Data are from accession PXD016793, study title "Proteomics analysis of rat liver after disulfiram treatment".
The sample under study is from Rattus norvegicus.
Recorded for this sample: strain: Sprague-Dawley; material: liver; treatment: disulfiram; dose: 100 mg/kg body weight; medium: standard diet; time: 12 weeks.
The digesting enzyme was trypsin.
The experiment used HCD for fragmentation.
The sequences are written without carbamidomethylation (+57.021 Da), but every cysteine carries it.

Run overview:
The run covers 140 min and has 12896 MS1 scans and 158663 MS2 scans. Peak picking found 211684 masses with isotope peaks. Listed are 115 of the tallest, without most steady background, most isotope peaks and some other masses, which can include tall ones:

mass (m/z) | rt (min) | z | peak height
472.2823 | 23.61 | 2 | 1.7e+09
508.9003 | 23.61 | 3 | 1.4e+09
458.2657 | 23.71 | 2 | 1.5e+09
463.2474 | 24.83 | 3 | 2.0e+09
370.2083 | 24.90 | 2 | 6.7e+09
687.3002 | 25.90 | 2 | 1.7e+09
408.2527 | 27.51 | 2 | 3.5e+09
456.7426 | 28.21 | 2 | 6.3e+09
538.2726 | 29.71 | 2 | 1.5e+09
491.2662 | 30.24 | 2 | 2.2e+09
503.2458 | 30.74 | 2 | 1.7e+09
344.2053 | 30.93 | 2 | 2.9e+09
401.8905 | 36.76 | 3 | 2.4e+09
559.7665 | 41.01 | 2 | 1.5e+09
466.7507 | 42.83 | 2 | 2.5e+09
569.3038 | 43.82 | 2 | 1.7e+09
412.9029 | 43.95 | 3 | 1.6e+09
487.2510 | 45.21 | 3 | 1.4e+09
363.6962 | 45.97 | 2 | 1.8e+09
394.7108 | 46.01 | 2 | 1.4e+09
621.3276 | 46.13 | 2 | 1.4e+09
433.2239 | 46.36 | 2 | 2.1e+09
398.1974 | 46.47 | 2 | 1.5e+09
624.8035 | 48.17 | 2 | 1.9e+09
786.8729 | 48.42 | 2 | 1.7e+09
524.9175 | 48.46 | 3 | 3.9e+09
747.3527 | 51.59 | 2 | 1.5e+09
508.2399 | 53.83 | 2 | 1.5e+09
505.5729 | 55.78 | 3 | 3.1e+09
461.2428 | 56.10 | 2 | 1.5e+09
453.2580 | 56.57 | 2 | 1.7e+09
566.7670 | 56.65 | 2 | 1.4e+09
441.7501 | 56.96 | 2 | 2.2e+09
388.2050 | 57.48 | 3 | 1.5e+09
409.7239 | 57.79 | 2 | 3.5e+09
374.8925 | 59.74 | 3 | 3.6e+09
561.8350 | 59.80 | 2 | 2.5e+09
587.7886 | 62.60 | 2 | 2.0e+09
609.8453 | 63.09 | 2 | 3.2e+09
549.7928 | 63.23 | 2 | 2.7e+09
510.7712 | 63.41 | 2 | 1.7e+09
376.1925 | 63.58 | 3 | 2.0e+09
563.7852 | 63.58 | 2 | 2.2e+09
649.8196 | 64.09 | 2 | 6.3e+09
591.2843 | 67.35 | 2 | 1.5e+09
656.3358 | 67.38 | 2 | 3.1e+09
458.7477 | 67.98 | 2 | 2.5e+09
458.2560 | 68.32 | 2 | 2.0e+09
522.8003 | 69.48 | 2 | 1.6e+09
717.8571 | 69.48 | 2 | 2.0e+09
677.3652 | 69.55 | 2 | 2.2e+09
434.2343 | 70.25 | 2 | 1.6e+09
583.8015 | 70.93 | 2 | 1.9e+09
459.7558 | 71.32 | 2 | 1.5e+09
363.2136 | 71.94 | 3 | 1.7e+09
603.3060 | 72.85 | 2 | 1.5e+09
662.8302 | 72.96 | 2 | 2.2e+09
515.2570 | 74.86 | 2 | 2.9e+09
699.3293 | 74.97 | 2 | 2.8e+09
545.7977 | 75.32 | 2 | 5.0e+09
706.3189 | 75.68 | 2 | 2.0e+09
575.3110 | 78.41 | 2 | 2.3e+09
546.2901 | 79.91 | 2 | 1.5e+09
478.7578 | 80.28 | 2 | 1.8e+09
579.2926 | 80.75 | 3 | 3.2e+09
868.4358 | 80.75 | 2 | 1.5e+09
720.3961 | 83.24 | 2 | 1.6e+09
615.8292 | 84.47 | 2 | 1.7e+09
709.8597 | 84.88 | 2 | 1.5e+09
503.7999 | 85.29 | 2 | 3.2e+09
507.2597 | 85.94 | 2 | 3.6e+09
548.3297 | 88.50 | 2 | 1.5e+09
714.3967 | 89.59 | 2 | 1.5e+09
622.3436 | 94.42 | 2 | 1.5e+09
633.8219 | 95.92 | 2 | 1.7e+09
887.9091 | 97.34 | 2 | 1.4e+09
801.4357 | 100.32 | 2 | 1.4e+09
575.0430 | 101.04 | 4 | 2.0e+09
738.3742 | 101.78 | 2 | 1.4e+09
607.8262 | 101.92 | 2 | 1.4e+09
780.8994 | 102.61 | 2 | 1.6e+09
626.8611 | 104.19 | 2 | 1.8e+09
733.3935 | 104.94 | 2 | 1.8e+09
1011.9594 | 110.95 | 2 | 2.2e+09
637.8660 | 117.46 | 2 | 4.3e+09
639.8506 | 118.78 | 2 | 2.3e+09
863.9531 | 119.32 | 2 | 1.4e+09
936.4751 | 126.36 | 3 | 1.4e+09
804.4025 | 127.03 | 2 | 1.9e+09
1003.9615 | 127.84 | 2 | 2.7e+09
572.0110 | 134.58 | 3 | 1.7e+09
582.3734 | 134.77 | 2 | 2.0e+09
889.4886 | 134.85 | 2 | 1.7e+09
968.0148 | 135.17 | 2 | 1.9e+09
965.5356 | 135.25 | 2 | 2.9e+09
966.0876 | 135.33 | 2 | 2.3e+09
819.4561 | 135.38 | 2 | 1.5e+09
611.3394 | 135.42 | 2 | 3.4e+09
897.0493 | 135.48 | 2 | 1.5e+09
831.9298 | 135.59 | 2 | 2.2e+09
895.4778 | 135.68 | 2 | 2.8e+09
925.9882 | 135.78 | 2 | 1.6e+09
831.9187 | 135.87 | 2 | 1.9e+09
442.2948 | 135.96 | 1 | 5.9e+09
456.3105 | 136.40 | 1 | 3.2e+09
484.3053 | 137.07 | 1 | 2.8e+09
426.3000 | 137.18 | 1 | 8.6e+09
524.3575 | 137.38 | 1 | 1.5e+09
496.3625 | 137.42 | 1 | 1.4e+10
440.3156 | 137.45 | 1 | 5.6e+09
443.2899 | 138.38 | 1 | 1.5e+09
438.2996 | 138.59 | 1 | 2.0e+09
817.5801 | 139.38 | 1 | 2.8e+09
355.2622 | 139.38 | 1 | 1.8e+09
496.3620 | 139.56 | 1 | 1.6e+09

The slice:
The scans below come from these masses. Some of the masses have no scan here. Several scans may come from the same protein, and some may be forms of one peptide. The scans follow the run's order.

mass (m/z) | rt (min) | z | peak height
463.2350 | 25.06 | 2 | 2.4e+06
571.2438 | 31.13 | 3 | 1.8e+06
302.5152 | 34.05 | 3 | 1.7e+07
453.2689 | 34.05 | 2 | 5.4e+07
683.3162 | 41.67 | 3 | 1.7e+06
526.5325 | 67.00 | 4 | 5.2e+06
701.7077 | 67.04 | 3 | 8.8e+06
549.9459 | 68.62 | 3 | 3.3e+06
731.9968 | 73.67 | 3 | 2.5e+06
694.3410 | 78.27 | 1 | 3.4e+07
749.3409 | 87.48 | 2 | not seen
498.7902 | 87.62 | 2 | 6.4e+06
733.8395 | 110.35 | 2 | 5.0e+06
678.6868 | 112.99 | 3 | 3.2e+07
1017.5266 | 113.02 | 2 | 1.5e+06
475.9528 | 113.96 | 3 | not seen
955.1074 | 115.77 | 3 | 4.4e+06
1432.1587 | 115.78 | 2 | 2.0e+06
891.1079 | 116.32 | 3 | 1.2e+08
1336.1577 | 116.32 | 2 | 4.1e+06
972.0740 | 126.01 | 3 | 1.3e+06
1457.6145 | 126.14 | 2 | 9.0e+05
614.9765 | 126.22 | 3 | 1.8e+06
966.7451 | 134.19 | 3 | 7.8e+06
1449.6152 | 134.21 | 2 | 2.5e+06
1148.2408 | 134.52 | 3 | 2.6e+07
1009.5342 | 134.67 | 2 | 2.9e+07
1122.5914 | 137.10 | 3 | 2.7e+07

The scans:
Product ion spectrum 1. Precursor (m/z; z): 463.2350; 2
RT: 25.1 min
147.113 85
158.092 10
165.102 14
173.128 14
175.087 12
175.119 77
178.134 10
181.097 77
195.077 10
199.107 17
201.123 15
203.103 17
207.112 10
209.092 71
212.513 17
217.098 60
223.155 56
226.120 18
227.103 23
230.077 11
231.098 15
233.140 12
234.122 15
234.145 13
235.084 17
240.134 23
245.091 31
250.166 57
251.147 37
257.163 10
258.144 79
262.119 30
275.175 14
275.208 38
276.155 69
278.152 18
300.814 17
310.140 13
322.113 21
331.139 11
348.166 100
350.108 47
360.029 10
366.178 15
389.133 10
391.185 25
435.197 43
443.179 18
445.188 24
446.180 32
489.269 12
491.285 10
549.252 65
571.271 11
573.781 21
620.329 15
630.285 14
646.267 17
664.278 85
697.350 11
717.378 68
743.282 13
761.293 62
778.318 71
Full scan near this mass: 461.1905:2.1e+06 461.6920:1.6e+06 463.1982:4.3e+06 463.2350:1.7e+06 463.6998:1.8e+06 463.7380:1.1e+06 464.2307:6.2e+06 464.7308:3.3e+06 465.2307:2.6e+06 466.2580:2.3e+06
Assigned peaks: 147.113: y1 +K; 275.208: y2 +K; 491.285: y4 +TD; 620.329: y5 +E; 717.378: y6 +P; 209.092: b2 +[-17.0265]-QP; 181.097: a2; 278.152: a3
Ranked matches:
1) [-17.0265]-QPPETDKK, near certain, 99%
Protein: Protein LYRIC (Mtdh, Q9Z1W6)
Further peaks fit a co-eluting peptide: FNDGTDEK, charge 2, m/z 463.20; its peaks: 262.119: b2; 276.155: y2; 391.185: y3; 549.252: y5; 664.278: y6; 778.318: y7

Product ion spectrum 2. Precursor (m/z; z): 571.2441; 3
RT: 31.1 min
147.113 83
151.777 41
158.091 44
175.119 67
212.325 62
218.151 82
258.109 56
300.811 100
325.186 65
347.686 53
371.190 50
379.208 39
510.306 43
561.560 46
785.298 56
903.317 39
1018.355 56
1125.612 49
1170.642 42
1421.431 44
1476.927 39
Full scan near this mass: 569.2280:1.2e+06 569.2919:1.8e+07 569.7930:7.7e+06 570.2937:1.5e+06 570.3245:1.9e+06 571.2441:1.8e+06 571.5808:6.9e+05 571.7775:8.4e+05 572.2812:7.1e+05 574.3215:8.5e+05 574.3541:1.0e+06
Assigned peaks: 175.119: y1 +R; 347.686: y5^2; 903.317: b7; 1018.355: b8 +D; 158.091: y1-NH3
Ranked matches:
1) DREEDEEDAYERR, likely, 70%
2) anything else, long shot, 30%
Protein: RNA-binding protein 25 (Rbm25, A0A8I6GMR5), if the peptide is right

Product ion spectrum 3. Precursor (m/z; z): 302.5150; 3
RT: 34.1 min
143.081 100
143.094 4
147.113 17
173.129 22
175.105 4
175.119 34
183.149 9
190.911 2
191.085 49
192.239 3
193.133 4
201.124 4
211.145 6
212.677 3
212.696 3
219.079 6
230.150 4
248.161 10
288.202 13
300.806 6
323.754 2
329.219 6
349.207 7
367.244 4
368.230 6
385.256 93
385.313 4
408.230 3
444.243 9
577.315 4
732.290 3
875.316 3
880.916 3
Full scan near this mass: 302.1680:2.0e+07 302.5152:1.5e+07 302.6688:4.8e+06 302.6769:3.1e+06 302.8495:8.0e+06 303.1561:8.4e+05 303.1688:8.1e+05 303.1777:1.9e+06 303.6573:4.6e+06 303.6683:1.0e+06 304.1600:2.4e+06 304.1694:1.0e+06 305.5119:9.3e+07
Assigned peaks: 147.113: y1 +K; 248.161: y2 +T; 349.207: y3 +T; 175.105: y3^2; 577.315: y5 +DI; 201.124: b2 +SL; 329.219: b3 +K; 444.243: b4 +D; 230.150: y2-H2O; 173.129: a2
Ranked matches:
1) SLKDITTK, near certain, 99%
Protein: ATP synthase peripheral stalk subunit OSCP, mitochondrial (Atp5po, Q06647)

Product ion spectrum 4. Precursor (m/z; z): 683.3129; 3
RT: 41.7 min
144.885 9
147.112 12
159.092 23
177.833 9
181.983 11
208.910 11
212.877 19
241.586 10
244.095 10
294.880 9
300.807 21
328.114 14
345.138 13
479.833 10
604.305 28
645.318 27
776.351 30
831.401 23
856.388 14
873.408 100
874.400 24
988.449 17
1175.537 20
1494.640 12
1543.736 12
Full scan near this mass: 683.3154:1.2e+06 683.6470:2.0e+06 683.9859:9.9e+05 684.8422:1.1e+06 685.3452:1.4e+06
Assigned peaks: 147.112: y1 +K; 604.305: y6; 776.351: y8 +GD; 873.408: y9 +P; 988.449: y10 +D; 645.318: b6; 831.401: b7 +W; 1175.537: b10 +TQD; 856.388: y9-NH3; 244.095: int(QD); 345.138: int(EQS); 159.092: W immonium
Ranked matches:
1) KTEQSAWTQDPGDTNANGK, very likely, 90%
Protein: Protein LYRIC (Mtdh, Q9Z1W6)

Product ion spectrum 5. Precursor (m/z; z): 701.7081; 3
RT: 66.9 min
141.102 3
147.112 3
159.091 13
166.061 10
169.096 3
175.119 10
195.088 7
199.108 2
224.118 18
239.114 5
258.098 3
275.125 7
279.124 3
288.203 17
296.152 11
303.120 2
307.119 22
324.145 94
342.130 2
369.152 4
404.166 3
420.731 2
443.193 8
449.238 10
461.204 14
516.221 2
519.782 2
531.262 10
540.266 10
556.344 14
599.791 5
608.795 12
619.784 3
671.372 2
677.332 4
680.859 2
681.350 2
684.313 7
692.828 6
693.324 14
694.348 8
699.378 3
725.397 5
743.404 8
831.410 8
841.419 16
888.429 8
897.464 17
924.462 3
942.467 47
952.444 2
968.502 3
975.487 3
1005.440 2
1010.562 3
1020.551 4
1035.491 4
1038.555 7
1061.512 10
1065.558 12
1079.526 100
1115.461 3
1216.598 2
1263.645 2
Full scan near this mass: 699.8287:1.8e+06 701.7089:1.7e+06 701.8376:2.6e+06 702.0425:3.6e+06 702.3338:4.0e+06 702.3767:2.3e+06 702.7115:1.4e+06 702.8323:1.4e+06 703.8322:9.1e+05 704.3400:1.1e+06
Assigned peaks: 147.112: y1 +K; 556.344: y5; 671.372: y6 +D; 897.464: y8 +PE; 449.238: y8^2; 968.502: y9 +A; 1065.558: y10 +P; 1263.645: y12 +PT; 680.859: y13^2 +P; 743.404: b6; 420.731: b7^2 +P; 1038.555: b9 +PT; 519.782: b9^2; 725.397: b6-H2O; 1020.551: b9-H2O; 1010.562: a9
Ranked matches:
1) KREEVTPPTPAPEDPAQLK, very likely, 90%
Protein: Protein LYRIC (Mtdh, Q9Z1W6)

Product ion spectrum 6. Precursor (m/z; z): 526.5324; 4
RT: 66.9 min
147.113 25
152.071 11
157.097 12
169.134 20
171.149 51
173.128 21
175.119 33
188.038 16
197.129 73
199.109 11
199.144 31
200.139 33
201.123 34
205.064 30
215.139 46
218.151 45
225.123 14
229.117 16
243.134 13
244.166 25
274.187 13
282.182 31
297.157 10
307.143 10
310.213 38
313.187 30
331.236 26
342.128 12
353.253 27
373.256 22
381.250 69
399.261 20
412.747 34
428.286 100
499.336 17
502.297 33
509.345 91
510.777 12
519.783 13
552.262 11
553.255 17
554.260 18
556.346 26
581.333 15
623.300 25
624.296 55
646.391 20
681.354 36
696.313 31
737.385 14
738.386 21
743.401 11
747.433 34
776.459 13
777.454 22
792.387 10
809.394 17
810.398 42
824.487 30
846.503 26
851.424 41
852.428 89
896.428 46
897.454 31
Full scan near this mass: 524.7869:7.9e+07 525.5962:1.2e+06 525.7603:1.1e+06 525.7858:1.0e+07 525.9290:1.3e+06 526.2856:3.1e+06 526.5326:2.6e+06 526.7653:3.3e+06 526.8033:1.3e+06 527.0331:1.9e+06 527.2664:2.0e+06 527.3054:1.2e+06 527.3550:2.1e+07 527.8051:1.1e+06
The same neutral mass as scan 5, at another charge and at about the same time. Recurring here: that scan's b6, b9^2, y1, y5 and y8.
Assigned peaks: 147.113: y1 +K; 556.346: y5; 897.454: y8 +PED; 743.401: b6; 519.783: b9^2 +PPT; 510.777: b9-H2O^2
Ranked matches:
1) KREEVTPPTPAPEDPAQLK, very likely, 90%
Protein: Protein LYRIC (Mtdh, Q9Z1W6)

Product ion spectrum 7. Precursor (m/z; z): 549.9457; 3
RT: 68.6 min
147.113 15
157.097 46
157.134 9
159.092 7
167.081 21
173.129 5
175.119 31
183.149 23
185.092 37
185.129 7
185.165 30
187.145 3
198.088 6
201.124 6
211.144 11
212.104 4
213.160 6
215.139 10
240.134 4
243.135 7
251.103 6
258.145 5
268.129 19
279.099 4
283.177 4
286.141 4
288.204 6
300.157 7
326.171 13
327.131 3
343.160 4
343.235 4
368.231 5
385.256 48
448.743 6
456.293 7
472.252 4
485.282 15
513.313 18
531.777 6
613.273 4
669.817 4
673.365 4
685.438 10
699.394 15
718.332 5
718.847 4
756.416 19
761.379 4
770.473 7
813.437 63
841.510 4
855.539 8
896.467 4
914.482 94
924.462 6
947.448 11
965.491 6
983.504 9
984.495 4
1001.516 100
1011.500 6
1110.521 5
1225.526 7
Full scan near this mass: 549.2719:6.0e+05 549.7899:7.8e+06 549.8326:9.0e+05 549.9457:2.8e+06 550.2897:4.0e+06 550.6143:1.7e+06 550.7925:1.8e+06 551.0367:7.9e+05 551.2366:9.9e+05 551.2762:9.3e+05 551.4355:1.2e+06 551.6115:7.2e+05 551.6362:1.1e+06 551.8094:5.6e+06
Assigned peaks: 147.113: y1 +K; 761.379: y7; 947.448: y9 +GE; 1110.521: y10 +Y; 1225.526: y11 +D; 613.273: y11^2; 669.817: y12^2 +L; 718.332: y13^2 +P; 213.160: b2 +LV; 201.124: y2-NH3; 185.165: a2
Ranked matches:
1) LVPLDYGEDDKNAAK, very likely, 90%
Protein: RNA-binding protein 25 (Rbm25, A0A8I6GMR5)
Further peaks fit a co-eluting peptide: VGTASVLQPVK, charge 2, m/z 549.83; its peaks: 157.097: b2; 258.145: b3; 343.235: y3; 770.473: y7; 841.510: y8

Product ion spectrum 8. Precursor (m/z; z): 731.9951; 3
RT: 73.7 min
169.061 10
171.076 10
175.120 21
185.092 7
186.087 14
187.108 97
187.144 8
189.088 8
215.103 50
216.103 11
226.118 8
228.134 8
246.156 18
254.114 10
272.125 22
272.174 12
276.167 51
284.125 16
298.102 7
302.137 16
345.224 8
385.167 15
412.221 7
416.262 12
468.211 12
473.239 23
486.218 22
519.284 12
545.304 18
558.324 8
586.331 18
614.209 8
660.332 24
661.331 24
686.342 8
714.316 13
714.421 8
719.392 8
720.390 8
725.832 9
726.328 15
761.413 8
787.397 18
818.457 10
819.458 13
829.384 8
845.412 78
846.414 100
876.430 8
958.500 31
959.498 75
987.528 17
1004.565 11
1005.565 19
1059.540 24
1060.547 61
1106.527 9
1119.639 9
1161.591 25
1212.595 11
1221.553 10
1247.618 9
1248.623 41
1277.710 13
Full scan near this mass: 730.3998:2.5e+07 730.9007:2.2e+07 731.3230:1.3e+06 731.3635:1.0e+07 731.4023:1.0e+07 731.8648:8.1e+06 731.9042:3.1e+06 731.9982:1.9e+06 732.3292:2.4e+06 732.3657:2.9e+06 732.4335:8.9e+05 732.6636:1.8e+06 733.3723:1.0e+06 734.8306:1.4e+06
Assigned peaks: 175.120: y1 +R; 276.167: y2 +T; 519.284: y4 +KD; 761.413: y6 +LE; 876.430: y7 +D; 1106.527: y9 +TE; 1221.553: y10 +D; 725.832: y12^2 +TQ; 186.087: b2 +QG; 169.061: b2-NH3; 298.102: b3-NH3; 614.209: b6-NH3; 726.328: y12^2 M+1
Ranked matches:
1) QGEDNSITQDTEDLEKDTR, very likely, 90%
Protein: Protein LYRIC (Mtdh, Q9Z1W6)

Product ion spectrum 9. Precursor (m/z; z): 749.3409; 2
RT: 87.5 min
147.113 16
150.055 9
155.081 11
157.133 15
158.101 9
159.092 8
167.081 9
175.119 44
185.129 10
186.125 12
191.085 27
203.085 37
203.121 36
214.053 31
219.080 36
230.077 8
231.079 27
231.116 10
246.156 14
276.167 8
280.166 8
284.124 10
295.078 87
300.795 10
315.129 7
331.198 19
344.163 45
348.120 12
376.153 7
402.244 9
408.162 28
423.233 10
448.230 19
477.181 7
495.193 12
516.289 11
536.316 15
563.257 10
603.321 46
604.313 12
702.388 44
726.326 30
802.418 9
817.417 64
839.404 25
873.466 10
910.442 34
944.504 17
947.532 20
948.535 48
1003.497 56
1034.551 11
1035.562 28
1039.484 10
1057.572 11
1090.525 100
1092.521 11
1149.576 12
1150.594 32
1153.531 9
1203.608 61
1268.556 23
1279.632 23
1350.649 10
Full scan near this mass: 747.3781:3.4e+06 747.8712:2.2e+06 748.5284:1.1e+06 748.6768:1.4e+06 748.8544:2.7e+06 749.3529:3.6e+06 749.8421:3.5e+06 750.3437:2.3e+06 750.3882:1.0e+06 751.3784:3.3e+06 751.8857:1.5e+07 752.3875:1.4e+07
Assigned peaks: 175.119: y1 +R; 246.156: y2 +A; 402.244: y4 +GV; 516.289: y5 +N; 603.321: y6 +S; 702.388: y7 +V; 817.417: y8 +D; 1003.497: y9 +W; 1090.525: y10 +S; 1203.608: y11 +L; 1350.649: y12 +M[+15.9949]; 295.078: b2 +M[+15.9949]M[+15.9949]; 408.162: b3 +L; 495.193: b4 +S; 231.079: b2-CH4SO; 344.163: b3-CH4SO; 477.181: b4-H2O; 159.092: W immonium
Ranked matches:
1) M[+15.9949]M[+15.9949]LSWDVSNGVAR, very likely, 90%
Protein: Urocanate hydratase (Uroc1, D3ZIC2)
Further peaks fit a co-eluting peptide: M[+15.9949]AEDSPNTVLTFR, charge 2, m/z 748.86; its peaks: 219.080: b2; 348.120: b3; 423.233: y3; 536.316: y4; 947.532: y8

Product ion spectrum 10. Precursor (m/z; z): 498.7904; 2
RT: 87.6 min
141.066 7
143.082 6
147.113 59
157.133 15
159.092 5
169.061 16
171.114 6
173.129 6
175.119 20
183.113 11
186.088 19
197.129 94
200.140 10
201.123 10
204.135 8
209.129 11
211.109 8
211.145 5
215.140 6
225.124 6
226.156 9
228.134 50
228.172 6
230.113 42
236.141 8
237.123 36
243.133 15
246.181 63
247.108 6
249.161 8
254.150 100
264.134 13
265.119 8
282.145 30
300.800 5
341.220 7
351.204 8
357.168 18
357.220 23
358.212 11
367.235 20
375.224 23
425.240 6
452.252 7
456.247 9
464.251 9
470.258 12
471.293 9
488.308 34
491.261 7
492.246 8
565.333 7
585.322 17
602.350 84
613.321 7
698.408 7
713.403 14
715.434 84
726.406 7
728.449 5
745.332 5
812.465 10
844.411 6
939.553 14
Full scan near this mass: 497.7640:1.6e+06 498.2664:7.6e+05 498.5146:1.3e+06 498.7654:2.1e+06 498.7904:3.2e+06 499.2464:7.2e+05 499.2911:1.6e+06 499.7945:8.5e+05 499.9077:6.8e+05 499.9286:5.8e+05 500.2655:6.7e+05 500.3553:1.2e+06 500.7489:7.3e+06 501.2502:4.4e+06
Assigned peaks: 147.113: y1 +K; 246.181: y2 +V; 375.224: y3 +E; 488.308: y4 +L; 602.350: y5 +N; 715.434: y6 +L; 939.553: y8 +Q[-17.0265]I; 169.061: b2 +GQ[-17.0265]; 282.145: b3 +I; 228.172: y2-H2O; 585.322: y5-NH3; 698.408: y6-NH3; 264.134: b3-H2O; 265.119: b3-NH3; 491.261: b5-H2O; 492.246: b5-NH3; 141.066: a2; 254.150: a3; 197.129: int(Q[-17.0265]I-CO); 200.140: int(LN-CO); 215.140: int(LE-CO); 225.124: int(Q[-17.0265]I); 228.134: int(LN); 243.133: int(LE); 341.220: int(ILN); 452.252: int(Q[-17.0265]ILN); 456.247: int(NLEV); 470.258: int(LNLE)
Ranked matches:
1) GQ[-17.0265]ILNLEVK, toss-up, 50%
2) anything else, toss-up, 50%
Protein: ATP synthase peripheral stalk subunit OSCP, mitochondrial (Atp5po, Q06647), if the peptide is right

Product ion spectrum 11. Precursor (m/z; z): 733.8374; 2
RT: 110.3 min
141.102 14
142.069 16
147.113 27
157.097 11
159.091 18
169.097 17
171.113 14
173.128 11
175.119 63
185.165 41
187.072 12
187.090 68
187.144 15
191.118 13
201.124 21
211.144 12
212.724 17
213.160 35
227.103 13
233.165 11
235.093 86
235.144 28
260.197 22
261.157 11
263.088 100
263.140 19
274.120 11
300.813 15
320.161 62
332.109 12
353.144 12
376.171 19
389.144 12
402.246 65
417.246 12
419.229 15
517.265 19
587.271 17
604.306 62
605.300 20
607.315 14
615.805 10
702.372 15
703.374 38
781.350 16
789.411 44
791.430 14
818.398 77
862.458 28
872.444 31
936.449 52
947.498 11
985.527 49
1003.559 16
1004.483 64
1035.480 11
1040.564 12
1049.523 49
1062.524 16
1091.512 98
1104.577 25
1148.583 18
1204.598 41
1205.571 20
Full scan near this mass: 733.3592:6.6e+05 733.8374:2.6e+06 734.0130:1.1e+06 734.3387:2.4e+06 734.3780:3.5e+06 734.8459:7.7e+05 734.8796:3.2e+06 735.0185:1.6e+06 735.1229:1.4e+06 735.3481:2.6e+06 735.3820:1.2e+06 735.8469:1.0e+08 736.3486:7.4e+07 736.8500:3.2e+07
Assigned peaks: 175.119: y1 +R; 402.246: y4 +GVA; 604.306: y6 +SN[+0.9840]; 703.374: y7 +V; 818.398: y8 +D; 1004.483: y9 +W; 1091.512: y10 +S; 1204.598: y11 +L; 263.088: b2 +MM; 376.171: b3 +L; 235.093: a2; 157.097: int(GV); 171.113: int(VA); 173.128: int(LS-CO); 201.124: int(LS); 274.120: int(SW); 389.144: int(SWD); 159.091: W immonium
Ranked matches:
1) MMLSWDVSN[+0.9840]GVAR, very likely, 90%
Protein: Urocanate hydratase (Uroc1, D3ZIC2)

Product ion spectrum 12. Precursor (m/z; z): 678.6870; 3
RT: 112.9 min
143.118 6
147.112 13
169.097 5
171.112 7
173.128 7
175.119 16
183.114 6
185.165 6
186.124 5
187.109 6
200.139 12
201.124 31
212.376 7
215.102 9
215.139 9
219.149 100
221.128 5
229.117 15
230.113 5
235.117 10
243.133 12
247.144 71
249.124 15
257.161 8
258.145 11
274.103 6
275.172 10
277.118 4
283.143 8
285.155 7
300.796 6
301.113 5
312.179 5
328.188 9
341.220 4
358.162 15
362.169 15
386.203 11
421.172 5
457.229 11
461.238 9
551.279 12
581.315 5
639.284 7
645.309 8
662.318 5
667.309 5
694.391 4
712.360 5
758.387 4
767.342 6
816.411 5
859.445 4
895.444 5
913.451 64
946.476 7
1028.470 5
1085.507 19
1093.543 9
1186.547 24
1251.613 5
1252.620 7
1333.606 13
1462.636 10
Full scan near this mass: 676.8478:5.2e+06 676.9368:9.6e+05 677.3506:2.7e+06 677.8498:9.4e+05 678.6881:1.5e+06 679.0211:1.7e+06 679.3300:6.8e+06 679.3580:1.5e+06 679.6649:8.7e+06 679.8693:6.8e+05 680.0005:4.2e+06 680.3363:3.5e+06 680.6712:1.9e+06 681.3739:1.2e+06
Assigned peaks: 175.119: y1 +R; 312.179: y2 +H; 645.309: y5 +M[+15.9949]SV; 758.387: y6 +I; 859.445: y7 +T; 946.476: y8 +S; 1093.543: y9 +F; 1251.613: y11 +SA; 171.112: b2 +LG; 285.155: b3 +N; 386.203: b4 +T; 581.315: y5-CH4SO; 816.411: y15-NH3^2; 143.118: a2; 257.161: a3; 1252.620: y11 M+1
Ranked matches:
1) LGNTQGVISAFSTIM[+15.9949]SVHR, very likely, 90%
Protein: ATP synthase peripheral stalk subunit OSCP, mitochondrial (Atp5po, Q06647)

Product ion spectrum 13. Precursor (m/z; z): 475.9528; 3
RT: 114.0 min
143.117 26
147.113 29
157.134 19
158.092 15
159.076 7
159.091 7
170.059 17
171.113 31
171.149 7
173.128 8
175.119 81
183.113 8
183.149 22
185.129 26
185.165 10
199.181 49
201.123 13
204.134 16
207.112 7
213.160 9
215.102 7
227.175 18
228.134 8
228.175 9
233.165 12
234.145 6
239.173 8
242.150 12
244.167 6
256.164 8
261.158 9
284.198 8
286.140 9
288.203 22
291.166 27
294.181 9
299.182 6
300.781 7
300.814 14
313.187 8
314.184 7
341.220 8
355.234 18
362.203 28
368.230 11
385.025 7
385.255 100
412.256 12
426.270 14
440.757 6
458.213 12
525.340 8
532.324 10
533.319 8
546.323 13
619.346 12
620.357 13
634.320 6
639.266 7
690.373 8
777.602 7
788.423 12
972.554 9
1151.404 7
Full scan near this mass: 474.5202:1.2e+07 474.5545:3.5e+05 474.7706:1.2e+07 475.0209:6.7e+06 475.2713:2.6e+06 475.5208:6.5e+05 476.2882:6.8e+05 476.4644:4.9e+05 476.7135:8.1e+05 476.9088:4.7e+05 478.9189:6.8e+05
Assigned peaks: 147.113: y1 +K; 204.134: y2 +G; 291.166: y3 +S; 362.203: y4 +A; 546.323: y6 +AI; 788.423: y8 +NQ; 972.554: y10 +AI; 171.113: b2 +VA; 284.198: b3 +I; 355.234: b4 +A; 525.340: b6 +VA; 143.117: a2; 242.150: int(AVA); 256.164: int(AIA); 313.187: int(QAI)
Ranked matches:
1) VAIAVAINQAIASGK, near certain, 99%
Protein: Urocanate hydratase (Uroc1, D3ZIC2)

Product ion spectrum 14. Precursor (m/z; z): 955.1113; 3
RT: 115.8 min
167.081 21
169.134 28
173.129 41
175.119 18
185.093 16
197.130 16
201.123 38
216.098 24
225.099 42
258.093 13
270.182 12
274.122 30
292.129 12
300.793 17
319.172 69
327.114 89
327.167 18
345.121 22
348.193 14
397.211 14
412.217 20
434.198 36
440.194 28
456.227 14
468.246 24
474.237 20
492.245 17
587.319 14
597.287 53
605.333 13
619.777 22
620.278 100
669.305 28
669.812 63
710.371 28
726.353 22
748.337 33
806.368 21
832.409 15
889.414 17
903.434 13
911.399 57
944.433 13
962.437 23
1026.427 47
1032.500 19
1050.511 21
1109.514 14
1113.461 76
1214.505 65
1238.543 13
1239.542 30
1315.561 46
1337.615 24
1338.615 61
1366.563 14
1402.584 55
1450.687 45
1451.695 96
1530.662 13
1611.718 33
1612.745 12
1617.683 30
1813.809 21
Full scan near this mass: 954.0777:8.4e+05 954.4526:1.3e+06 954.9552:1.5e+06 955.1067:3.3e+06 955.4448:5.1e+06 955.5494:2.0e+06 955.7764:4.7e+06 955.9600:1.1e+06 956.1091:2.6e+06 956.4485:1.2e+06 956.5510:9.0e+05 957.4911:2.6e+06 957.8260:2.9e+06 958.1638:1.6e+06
Assigned peaks: 175.119: y1 +R; 319.172: y3 +GS; 434.198: y4 +D; 620.278: y5 +W; 748.337: y6 +Q; 911.399: y7 +Y; 1026.427: y8 +D; 1113.461: y9 +S; 1214.505: y10 +T; 1315.561: y11 +T; 1402.584: y12 +S; 1530.662: y13 +Q; 1617.683: y14 +S; 1813.809: y16 +PV; 201.123: b2 +SI; 348.193: b3 +F; 492.245: b5 +SG; 605.333: b6 +I; 1050.511: b11; 474.237: b5-H2O; 587.319: b6-H2O; 832.409: b9-H2O; 1032.500: b11-H2O; 173.129: a2; 169.134: int(PV-CO); 197.130: int(PV); 216.098: int(SQ); 292.129: int(YQ); 397.211: int(AEPV); 412.217: int(PVSQ)
Ranked matches:
1) SIFSGIGSTAEPVSQSTTSDYQWDGSR, very likely, 90%
Protein: Protein LYRIC (Mtdh, Q9Z1W6)

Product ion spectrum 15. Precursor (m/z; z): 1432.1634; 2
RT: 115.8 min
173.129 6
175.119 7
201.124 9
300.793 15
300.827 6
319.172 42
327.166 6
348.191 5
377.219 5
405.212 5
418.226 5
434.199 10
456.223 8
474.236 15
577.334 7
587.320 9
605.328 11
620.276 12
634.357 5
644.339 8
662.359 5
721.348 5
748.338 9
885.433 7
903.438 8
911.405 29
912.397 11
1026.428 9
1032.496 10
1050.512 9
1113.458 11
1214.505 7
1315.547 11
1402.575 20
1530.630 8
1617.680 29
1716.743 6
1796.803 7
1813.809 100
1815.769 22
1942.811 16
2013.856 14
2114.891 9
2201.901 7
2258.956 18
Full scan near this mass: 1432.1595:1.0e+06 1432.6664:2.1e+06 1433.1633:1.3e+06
The same neutral mass as scan 14, in a different charge state and at about the same time. Shared peaks include scan 14's y8, y9, y10, y11, y12, y13, y14 and y16.
Assigned peaks: 175.119: y1 +R; 319.172: y3 +GS; 434.199: y4 +D; 620.276: y5 +W; 748.338: y6 +Q; 911.405: y7 +Y; 1026.428: y8 +D; 1113.458: y9 +S; 1214.505: y10 +T; 1315.547: y11 +T; 1402.575: y12 +S; 1530.630: y13 +Q; 1617.680: y14 +S; 1716.743: y15 +V; 1813.809: y16 +P; 1942.811: y17 +E; 2013.856: y18 +A; 2114.891: y19 +T; 2258.956: y21 +GS; 201.124: b2 +SI; 348.191: b3 +F; 605.328: b6 +SGI; 662.359: b7 +G; 1050.512: b11; 474.236: b5-H2O; 587.320: b6-H2O; 644.339: b7-H2O; 1032.496: b11-H2O; 173.129: a2; 577.334: a6; 634.357: a7; 405.212: int(IFSG)
Ranked matches:
1) SIFSGIGSTAEPVSQSTTSDYQWDGSR, very likely, 90%
Protein: Protein LYRIC (Mtdh, Q9Z1W6)

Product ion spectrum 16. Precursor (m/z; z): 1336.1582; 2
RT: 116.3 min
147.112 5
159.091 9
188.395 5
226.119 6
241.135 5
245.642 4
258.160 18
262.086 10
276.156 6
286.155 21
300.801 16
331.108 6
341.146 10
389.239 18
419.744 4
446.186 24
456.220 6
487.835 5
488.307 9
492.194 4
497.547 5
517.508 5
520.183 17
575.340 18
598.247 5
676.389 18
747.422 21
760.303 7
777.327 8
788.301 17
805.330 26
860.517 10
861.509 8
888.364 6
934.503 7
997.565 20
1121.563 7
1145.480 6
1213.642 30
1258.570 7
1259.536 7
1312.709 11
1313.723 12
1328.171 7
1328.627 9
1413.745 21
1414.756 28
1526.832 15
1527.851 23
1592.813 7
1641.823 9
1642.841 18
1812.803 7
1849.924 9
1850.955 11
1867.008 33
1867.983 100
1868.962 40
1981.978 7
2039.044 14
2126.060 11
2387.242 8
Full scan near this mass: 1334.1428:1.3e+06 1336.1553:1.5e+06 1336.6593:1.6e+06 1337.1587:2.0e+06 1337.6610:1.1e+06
Assigned peaks: 147.112: y1 +K; 276.156: y2 +E; 389.239: y3 +L; 488.307: y4 +V; 575.340: y5 +S; 676.389: y6 +T; 747.422: y7 +A; 860.517: y8 +L; 997.565: y9 +H; 1213.642: y11 +TD; 1312.709: y12 +V; 1413.745: y13 +T; 1526.832: y14 +L; 286.155: b2 +WV; 446.186: b3 +C; 805.330: b7; 1145.480: b10 +PQD; 1258.570: b11 +L; 788.301: b7-NH3; 258.160: a2; 226.119: int(PQ); 262.086: int(CT); 341.146: int(PQD); 159.091: W immonium; 1313.723: y12 M+1; 1414.756: y13 M+1
Ranked matches:
1) WVCTSGNPQDLTVTDHLATSVLEK, near certain, 99%
Protein: Urocanate hydratase (Uroc1, D3ZIC2)

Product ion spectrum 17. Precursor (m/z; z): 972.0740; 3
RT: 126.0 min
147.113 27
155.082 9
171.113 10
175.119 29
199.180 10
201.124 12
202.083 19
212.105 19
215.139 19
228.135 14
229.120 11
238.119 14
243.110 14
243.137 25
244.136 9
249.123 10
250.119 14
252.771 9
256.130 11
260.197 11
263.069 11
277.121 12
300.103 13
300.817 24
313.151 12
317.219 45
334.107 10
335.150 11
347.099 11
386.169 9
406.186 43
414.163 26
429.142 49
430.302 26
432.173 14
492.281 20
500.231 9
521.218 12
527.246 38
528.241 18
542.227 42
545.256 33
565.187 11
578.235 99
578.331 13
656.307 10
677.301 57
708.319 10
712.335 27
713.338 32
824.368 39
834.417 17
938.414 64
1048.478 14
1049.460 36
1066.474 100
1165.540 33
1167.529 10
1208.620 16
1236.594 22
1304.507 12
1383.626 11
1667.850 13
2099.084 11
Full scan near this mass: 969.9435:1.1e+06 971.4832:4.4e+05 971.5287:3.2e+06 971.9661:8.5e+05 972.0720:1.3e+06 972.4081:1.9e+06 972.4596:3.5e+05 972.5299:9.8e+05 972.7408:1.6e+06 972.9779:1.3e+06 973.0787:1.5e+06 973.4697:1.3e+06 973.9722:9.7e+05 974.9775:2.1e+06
Assigned peaks: 175.119: y1 +R; 335.150: y2 +C; 406.186: y3 +A; 521.218: y4 +D; 578.235: y5 +G; 677.301: y6 +V; 824.368: y7 +F; 938.414: y8 +N; 1066.474: y9 +Q; 1165.540: y10 +V; 1236.594: y11 +A; 1383.626: y12 +M[+15.9949]; 432.173: b4; 545.256: b5 +I; 708.319: b6 +Y; 414.163: b4-H2O; 527.246: b5-H2O; 171.113: int(AV); 202.083: int(SN); 228.135: int(NI); 243.110: int(QN); 263.069: int(DM[+15.9949]); 334.107: int(ADM[+15.9949]); 347.099: int(CAD)
Ranked matches:
1) ETSNIYDGSAFCADM[+15.9949]AVQNFVGDACR, near certain, 99%
Protein: Urocanate hydratase (Uroc1, D3ZIC2)

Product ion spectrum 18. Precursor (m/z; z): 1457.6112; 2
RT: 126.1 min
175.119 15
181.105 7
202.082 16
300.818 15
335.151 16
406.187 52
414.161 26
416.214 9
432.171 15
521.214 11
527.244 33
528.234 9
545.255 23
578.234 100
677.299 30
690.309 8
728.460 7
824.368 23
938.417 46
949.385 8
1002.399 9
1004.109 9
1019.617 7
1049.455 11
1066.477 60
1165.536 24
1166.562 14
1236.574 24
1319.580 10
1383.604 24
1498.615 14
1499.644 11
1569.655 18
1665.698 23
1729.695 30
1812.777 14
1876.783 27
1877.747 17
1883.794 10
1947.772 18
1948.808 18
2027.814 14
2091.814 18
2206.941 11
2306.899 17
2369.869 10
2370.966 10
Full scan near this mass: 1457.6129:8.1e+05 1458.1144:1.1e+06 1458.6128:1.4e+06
The same neutral mass as scan 17, in a different charge state and at about the same time. The peaks in common include that scan's y5, y6, y7, y8, y9, y10, y11 and y12.
Assigned peaks: 175.119: y1 +R; 335.151: y2 +C; 406.187: y3 +A; 521.214: y4 +D; 578.234: y5 +G; 677.299: y6 +V; 824.368: y7 +F; 938.417: y8 +N; 1066.477: y9 +Q; 1165.536: y10 +V; 1236.574: y11 +A; 1383.604: y12 +M[+15.9949]; 1498.615: y13 +D; 1569.655: y14 +A; 1729.695: y15 +C; 1876.783: y16 +F; 432.171: b4; 545.255: b5 +I; 1049.455: y9-NH3; 1665.698: y15-CH4SO; 1812.777: y16-CH4SO; 414.161: b4-H2O; 527.244: b5-H2O; 528.234: b5-NH3; 690.309: b6-H2O; 949.385: b9-H2O; 202.082: int(SN); 416.214: int(TSNI)
Ranked matches:
1) ETSNIYDGSAFCADM[+15.9949]AVQNFVGDACR, near certain, 99%
Protein: Urocanate hydratase (Uroc1, D3ZIC2)

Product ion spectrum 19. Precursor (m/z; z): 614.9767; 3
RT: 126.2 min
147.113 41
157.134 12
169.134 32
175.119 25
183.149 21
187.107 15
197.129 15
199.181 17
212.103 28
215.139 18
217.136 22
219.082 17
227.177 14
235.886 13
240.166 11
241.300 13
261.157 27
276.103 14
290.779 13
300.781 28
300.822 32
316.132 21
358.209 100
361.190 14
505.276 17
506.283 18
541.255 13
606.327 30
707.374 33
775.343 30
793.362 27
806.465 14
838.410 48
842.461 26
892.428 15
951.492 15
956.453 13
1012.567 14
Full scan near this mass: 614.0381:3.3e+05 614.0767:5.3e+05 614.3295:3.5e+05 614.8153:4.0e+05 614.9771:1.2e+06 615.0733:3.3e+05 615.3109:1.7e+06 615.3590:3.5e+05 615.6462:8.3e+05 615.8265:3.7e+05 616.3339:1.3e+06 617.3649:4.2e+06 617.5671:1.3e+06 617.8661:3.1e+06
Assigned peaks: 147.113: y1 +K; 261.157: y2 +N; 358.209: y3 +P; 505.276: y4 +F; 606.327: y5 +T; 707.374: y6 +T; 838.410: y7 +M; 951.492: y8 +L; 316.132: b3 +PAM[+15.9949]; 793.362: b8; 892.428: b9 +V; 541.255: b6-H2O; 775.343: b8-H2O; 212.103: int(PN); 219.082: int(AM[+15.9949])
Ranked matches:
1) PAM[+15.9949]AATSFVLMTTFPNK, very likely, 90%
2) P[+15.9949]AMAATSFVLMTTFPNK, long shot, 5%
The site of the modification is ambiguous.
Protein: NSFL1 cofactor p47 (Nsfl1c, O35987)

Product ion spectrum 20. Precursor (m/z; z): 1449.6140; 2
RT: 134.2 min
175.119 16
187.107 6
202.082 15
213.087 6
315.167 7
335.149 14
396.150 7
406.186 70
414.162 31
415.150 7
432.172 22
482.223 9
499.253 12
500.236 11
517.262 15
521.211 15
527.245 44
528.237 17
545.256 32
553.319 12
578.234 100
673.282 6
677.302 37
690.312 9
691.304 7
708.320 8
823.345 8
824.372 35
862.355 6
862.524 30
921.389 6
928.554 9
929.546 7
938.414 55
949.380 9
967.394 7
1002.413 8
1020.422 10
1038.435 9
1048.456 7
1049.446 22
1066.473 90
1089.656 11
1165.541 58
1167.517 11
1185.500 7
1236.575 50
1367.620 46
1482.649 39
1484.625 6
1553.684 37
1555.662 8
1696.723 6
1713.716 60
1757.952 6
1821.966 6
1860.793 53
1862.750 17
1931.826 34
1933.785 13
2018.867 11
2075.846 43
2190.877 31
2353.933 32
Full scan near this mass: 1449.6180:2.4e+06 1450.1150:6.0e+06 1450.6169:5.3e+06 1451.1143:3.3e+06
Relative to scan 17, the neutral mass is about 15.99 Da lighter. Recurring here: scan 17's y4, y5, y6, y7, y8, y9, y10 and y11. Shifted by that mass: scan 17's y12 to 1367.620.
Assigned peaks: 175.119: y1 +R; 335.149: y2 +C; 406.186: y3 +A; 521.211: y4 +D; 578.234: y5 +G; 677.302: y6 +V; 824.372: y7 +F; 938.414: y8 +N; 1066.473: y9 +Q; 1165.541: y10 +V; 1236.575: y11 +A; 1367.620: y12 +M; 1482.649: y13 +D; 1553.684: y14 +A; 1713.716: y15 +C; 1860.793: y16 +F; 1931.826: y17 +A; 2018.867: y18 +S; 432.172: b4; 545.256: b5 +I; 708.320: b6 +Y; 823.345: b7 +D; 967.394: b9 +GS; 1038.435: b10 +A; 1185.500: b11 +F; 921.389: y8-NH3; 1048.456: y9-H2O; 1049.446: y9-NH3; 213.087: b2-H2O; 414.162: b4-H2O; 415.150: b4-NH3; 527.245: b5-H2O; 690.312: b6-H2O; 862.355: b8-H2O; 949.380: b9-H2O; 1020.422: b10-H2O; 517.262: a5; 202.082: int(SN); 315.167: int(SNI)
Ranked matches:
1) ETSNIYDGSAFCADMAVQNFVGDACR, near certain, 99%
Protein: Urocanate hydratase (Uroc1, D3ZIC2)

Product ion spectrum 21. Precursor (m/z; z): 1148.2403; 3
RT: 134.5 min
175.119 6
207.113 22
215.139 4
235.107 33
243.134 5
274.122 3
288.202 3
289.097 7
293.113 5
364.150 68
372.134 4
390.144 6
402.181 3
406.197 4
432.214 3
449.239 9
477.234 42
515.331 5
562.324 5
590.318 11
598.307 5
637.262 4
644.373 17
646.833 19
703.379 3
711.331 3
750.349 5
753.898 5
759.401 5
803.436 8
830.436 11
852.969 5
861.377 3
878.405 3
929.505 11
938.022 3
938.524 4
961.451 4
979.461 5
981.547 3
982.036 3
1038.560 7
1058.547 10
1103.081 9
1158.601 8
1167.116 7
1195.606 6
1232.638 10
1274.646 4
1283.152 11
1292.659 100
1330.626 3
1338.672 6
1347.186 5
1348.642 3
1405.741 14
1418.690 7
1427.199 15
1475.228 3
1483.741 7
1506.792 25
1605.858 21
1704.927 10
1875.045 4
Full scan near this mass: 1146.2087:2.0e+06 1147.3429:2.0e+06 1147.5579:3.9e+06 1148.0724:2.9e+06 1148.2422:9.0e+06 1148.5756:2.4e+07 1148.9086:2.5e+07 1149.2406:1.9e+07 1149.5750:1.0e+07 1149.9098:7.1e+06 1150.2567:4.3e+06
Assigned peaks: 175.119: y1 +R; 288.202: y2 +L; 515.331: y4 +QV; 644.373: y5 +E; 759.401: y6 +D; 830.436: y7 +A; 929.505: y8 +V; 1058.547: y9 +E; 1195.606: y10 +H; 598.307: y10^2; 1292.659: y11 +P; 646.833: y11^2; 1405.741: y12 +L; 703.379: y12^2; 1506.792: y13 +T; 753.898: y13^2; 1605.858: y14 +V; 803.436: y14^2; 1704.927: y15 +V; 852.969: y15^2; 1875.045: y17 +GL; 938.022: y17^2; 1038.560: y19^2 +NS; 1103.081: y20^2 +E; 1167.116: y21^2 +Q; 1232.638: y22^2 +M; 1283.152: y23^2 +T; 1347.186: y24^2 +Q; 1427.199: y25^2 +C; 1483.741: y26^2 +I; 235.107: b2 +AY; 364.150: b3 +E; 477.234: b4 +I; 590.318: b5 +I; 750.349: b6 +C; 878.405: b7 +Q; 979.461: b8 +T; 1274.646: y11-H2O; 1158.601: y21-NH3^2; 1338.672: y24-NH3^2; 1418.690: y25-NH3^2; 1475.228: y26-NH3^2; 861.377: b7-NH3; 961.451: b8-H2O; 207.113: a2; 449.239: a4; 562.324: a5; 215.139: int(TL); 243.134: int(EI); 274.122: int(IC); 289.097: int(CQ); 293.113: int(YE); 372.134: int(CQT-H2O); 390.144: int(CQT); 402.181: int(ICQ); 406.197: int(YEI); 938.524: y17^2 M+1
Ranked matches:
1) AYEIICQTMQENSGLVVTLPHEVADEQVLR, near certain, 99%
Protein: Urocanate hydratase (Uroc1, D3ZIC2)

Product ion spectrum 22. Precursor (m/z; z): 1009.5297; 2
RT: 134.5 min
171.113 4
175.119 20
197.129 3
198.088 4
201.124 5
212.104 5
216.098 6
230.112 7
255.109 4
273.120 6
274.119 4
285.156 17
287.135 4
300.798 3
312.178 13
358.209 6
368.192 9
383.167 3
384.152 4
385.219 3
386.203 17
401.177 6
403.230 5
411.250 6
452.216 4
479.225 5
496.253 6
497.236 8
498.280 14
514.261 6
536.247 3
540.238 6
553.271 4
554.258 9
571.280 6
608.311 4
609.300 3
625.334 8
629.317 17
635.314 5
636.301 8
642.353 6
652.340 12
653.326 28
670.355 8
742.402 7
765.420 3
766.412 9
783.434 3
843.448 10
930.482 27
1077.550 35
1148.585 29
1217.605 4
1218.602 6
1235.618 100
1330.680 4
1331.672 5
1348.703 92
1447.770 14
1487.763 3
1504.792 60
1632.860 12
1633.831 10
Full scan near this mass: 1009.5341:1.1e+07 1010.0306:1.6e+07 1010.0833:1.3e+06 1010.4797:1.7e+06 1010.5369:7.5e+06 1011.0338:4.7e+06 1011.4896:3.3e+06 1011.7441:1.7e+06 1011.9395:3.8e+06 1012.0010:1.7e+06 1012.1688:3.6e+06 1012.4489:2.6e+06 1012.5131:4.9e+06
Against scan 12, this peptide measures about 15.99 Da lighter. The peaks in common include scan 12's b2, b3, b4, y1 and y2. Moved by the same mass: scan 12's y5 to 629.317, y6 to 742.402, y7 to 843.448, y8 to 930.482, y9 to 1077.550.
Assigned peaks: 175.119: y1 +R; 312.178: y2 +H; 411.250: y3 +V; 498.280: y4 +S; 629.317: y5 +M; 742.402: y6 +I; 843.448: y7 +T; 930.482: y8 +S; 1077.550: y9 +F; 1148.585: y10 +A; 1235.618: y11 +S; 1348.703: y12 +I; 1447.770: y13 +V; 1504.792: y14 +G; 1632.860: y15 +Q; 171.113: b2 +LG; 285.156: b3 +N; 386.203: b4 +T; 514.261: b5 +Q; 571.280: b6 +G; 670.355: b7 +V; 783.434: b8 +I; 1217.605: y11-H2O; 1218.602: y11-NH3; 1330.680: y12-H2O; 1331.672: y12-NH3; 1487.763: y14-NH3; 368.192: b4-H2O; 496.253: b5-H2O; 497.236: b5-NH3; 553.271: b6-H2O; 554.258: b6-NH3; 652.340: b7-H2O; 653.326: b7-NH3; 765.420: b8-H2O; 766.412: b8-NH3; 358.209: a4; 642.353: a7; 198.088: int(NT-H2O); 201.124: int(IS); 212.104: int(TQ-H2O); 216.098: int(NT); 230.112: int(TQ); 255.109: int(GNT-H2O); 273.120: int(GNT); 287.135: int(TQG); 401.177: int(GNTQ)
Ranked matches:
1) LGNTQGVISAFSTIMSVHR, near certain, 99%
Protein: ATP synthase peripheral stalk subunit OSCP, mitochondrial (Atp5po, Q06647)

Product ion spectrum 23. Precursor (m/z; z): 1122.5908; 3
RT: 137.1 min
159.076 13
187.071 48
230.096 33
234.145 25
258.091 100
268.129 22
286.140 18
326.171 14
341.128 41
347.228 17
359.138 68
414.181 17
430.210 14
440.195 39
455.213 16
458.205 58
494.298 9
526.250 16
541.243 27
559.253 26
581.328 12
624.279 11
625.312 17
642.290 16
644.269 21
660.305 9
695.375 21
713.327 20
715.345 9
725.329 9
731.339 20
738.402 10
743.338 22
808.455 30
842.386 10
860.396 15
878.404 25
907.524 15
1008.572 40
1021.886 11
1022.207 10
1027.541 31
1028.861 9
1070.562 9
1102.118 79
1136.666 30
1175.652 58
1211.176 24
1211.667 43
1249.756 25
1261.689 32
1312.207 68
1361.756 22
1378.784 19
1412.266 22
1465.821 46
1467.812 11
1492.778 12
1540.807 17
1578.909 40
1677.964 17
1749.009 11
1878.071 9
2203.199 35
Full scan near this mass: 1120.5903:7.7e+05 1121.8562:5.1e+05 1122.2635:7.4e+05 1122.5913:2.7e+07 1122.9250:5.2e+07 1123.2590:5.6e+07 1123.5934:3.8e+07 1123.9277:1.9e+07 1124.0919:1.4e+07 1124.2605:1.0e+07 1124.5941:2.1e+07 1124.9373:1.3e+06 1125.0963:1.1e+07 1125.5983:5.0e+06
Assigned peaks: 234.145: y2 +SK; 347.228: y3 +L; 494.298: y4 +F; 581.328: y5 +S; 695.375: y6 +N; 808.455: y7 +L; 907.524: y8 +V; 1008.572: y9 +T; 1136.666: y10 +K; 1249.756: y11 +L; 1378.784: y12 +E; 1465.821: y13 +S; 1578.909: y14 +L; 1677.964: y15 +V; 1749.009: y16 +A; 1878.071: y17 +E; 2203.199: y20 +PLD; 1102.118: y20^2; 1175.652: y21^2 +F; 1211.176: y22^2 +A; 1261.689: y23^2 +T; 1312.207: y24^2 +T; 1361.756: y25^2 +V; 1412.266: y26^2 +T; 1540.807: y28^2 +PC; 1027.541: y28^3; 187.071: b2 +GE; 286.140: b3 +V; 644.269: b6 +PCT; 743.338: b7 +V; 268.129: b3-H2O; 725.329: b7-H2O; 159.076: a2; 715.345: a7; 230.096: int(PC-CO); 258.091: int(PC); 326.171: int(EVP); 341.128: int(PCT-H2O); 359.138: int(PCT); 455.213: int(PLDE); 458.205: int(VPCT); 526.250: int(PLDEA); 559.253: int(PCTVT); 660.305: int(PCTVTT)
Ranked matches:
1) GEVPCTVTTAFPLDEAVLSELKTVLNSFLSK, near certain, 99%
Protein: ATP synthase peripheral stalk subunit OSCP, mitochondrial (Atp5po, Q06647)

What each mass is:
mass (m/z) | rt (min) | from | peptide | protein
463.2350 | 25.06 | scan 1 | [-17.0265]-QPPETDKK | Mtdh
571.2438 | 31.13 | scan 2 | DREEDEEDAYERR (uncertain) | Rbm25, if the peptide is right
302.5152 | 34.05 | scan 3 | SLKDITTK | Atp5po
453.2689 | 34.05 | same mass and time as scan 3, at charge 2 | SLKDITTK | Atp5po
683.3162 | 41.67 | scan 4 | KTEQSAWTQDPGDTNANGK | Mtdh
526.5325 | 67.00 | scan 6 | KREEVTPPTPAPEDPAQLK | Mtdh
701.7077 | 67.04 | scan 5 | KREEVTPPTPAPEDPAQLK | Mtdh
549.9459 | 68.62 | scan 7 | LVPLDYGEDDKNAAK | Rbm25
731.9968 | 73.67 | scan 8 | QGEDNSITQDTEDLEKDTR | Mtdh
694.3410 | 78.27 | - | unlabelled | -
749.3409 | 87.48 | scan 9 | M[+15.9949]M[+15.9949]LSWDVSNGVAR | Uroc1
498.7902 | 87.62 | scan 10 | GQ[-17.0265]ILNLEVK (uncertain) | Atp5po, if the peptide is right
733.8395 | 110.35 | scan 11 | MMLSWDVSN[+0.9840]GVAR | Uroc1
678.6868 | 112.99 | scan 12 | LGNTQGVISAFSTIM[+15.9949]SVHR | Atp5po
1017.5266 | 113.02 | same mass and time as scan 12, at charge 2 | LGNTQGVISAFSTIM[+15.9949]SVHR | Atp5po
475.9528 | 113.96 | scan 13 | VAIAVAINQAIASGK | Uroc1
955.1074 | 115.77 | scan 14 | SIFSGIGSTAEPVSQSTTSDYQWDGSR | Mtdh
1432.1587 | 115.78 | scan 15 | SIFSGIGSTAEPVSQSTTSDYQWDGSR | Mtdh
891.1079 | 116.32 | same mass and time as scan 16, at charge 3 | WVCTSGNPQDLTVTDHLATSVLEK | Uroc1
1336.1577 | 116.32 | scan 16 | WVCTSGNPQDLTVTDHLATSVLEK | Uroc1
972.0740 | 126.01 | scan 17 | ETSNIYDGSAFCADM[+15.9949]AVQNFVGDACR | Uroc1
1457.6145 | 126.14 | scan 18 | ETSNIYDGSAFCADM[+15.9949]AVQNFVGDACR | Uroc1
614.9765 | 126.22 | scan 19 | PAM[+15.9949]AATSFVLMTTFPNK (site uncertain) | Nsfl1c
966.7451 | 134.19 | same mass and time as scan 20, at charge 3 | ETSNIYDGSAFCADMAVQNFVGDACR | Uroc1
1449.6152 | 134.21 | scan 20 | ETSNIYDGSAFCADMAVQNFVGDACR | Uroc1
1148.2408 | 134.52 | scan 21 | AYEIICQTMQENSGLVVTLPHEVADEQVLR | Uroc1
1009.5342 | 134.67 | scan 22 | LGNTQGVISAFSTIMSVHR | Atp5po
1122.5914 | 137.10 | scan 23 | GEVPCTVTTAFPLDEAVLSELKTVLNSFLSK | Atp5po

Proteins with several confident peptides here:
- Scans 1, 4, 5, 6, 8, 14 and 15: 5 peptides of Protein LYRIC (Mtdh, Q9Z1W6). These scans cover residues 88-106, 150-157, 315-333, 343-369 and 451-469 of its 581 residues.
- Scans 3, 12, 22 and 23: 3 peptides of ATP synthase peripheral stalk subunit OSCP, mitochondrial (Atp5po, Q06647). These scans cover residues 91-98 and 118-167 of its 213 residues. Scan 10 may belong here too.
- Scans 9, 11, 13, 16, 17, 18, 20 and 21: 5 peptides of Urocanate hydratase (Uroc1, D3ZIC2). These scans cover residues 451-474, 520-534, 557-582, 621-633 and 642-671 of its 676 residues.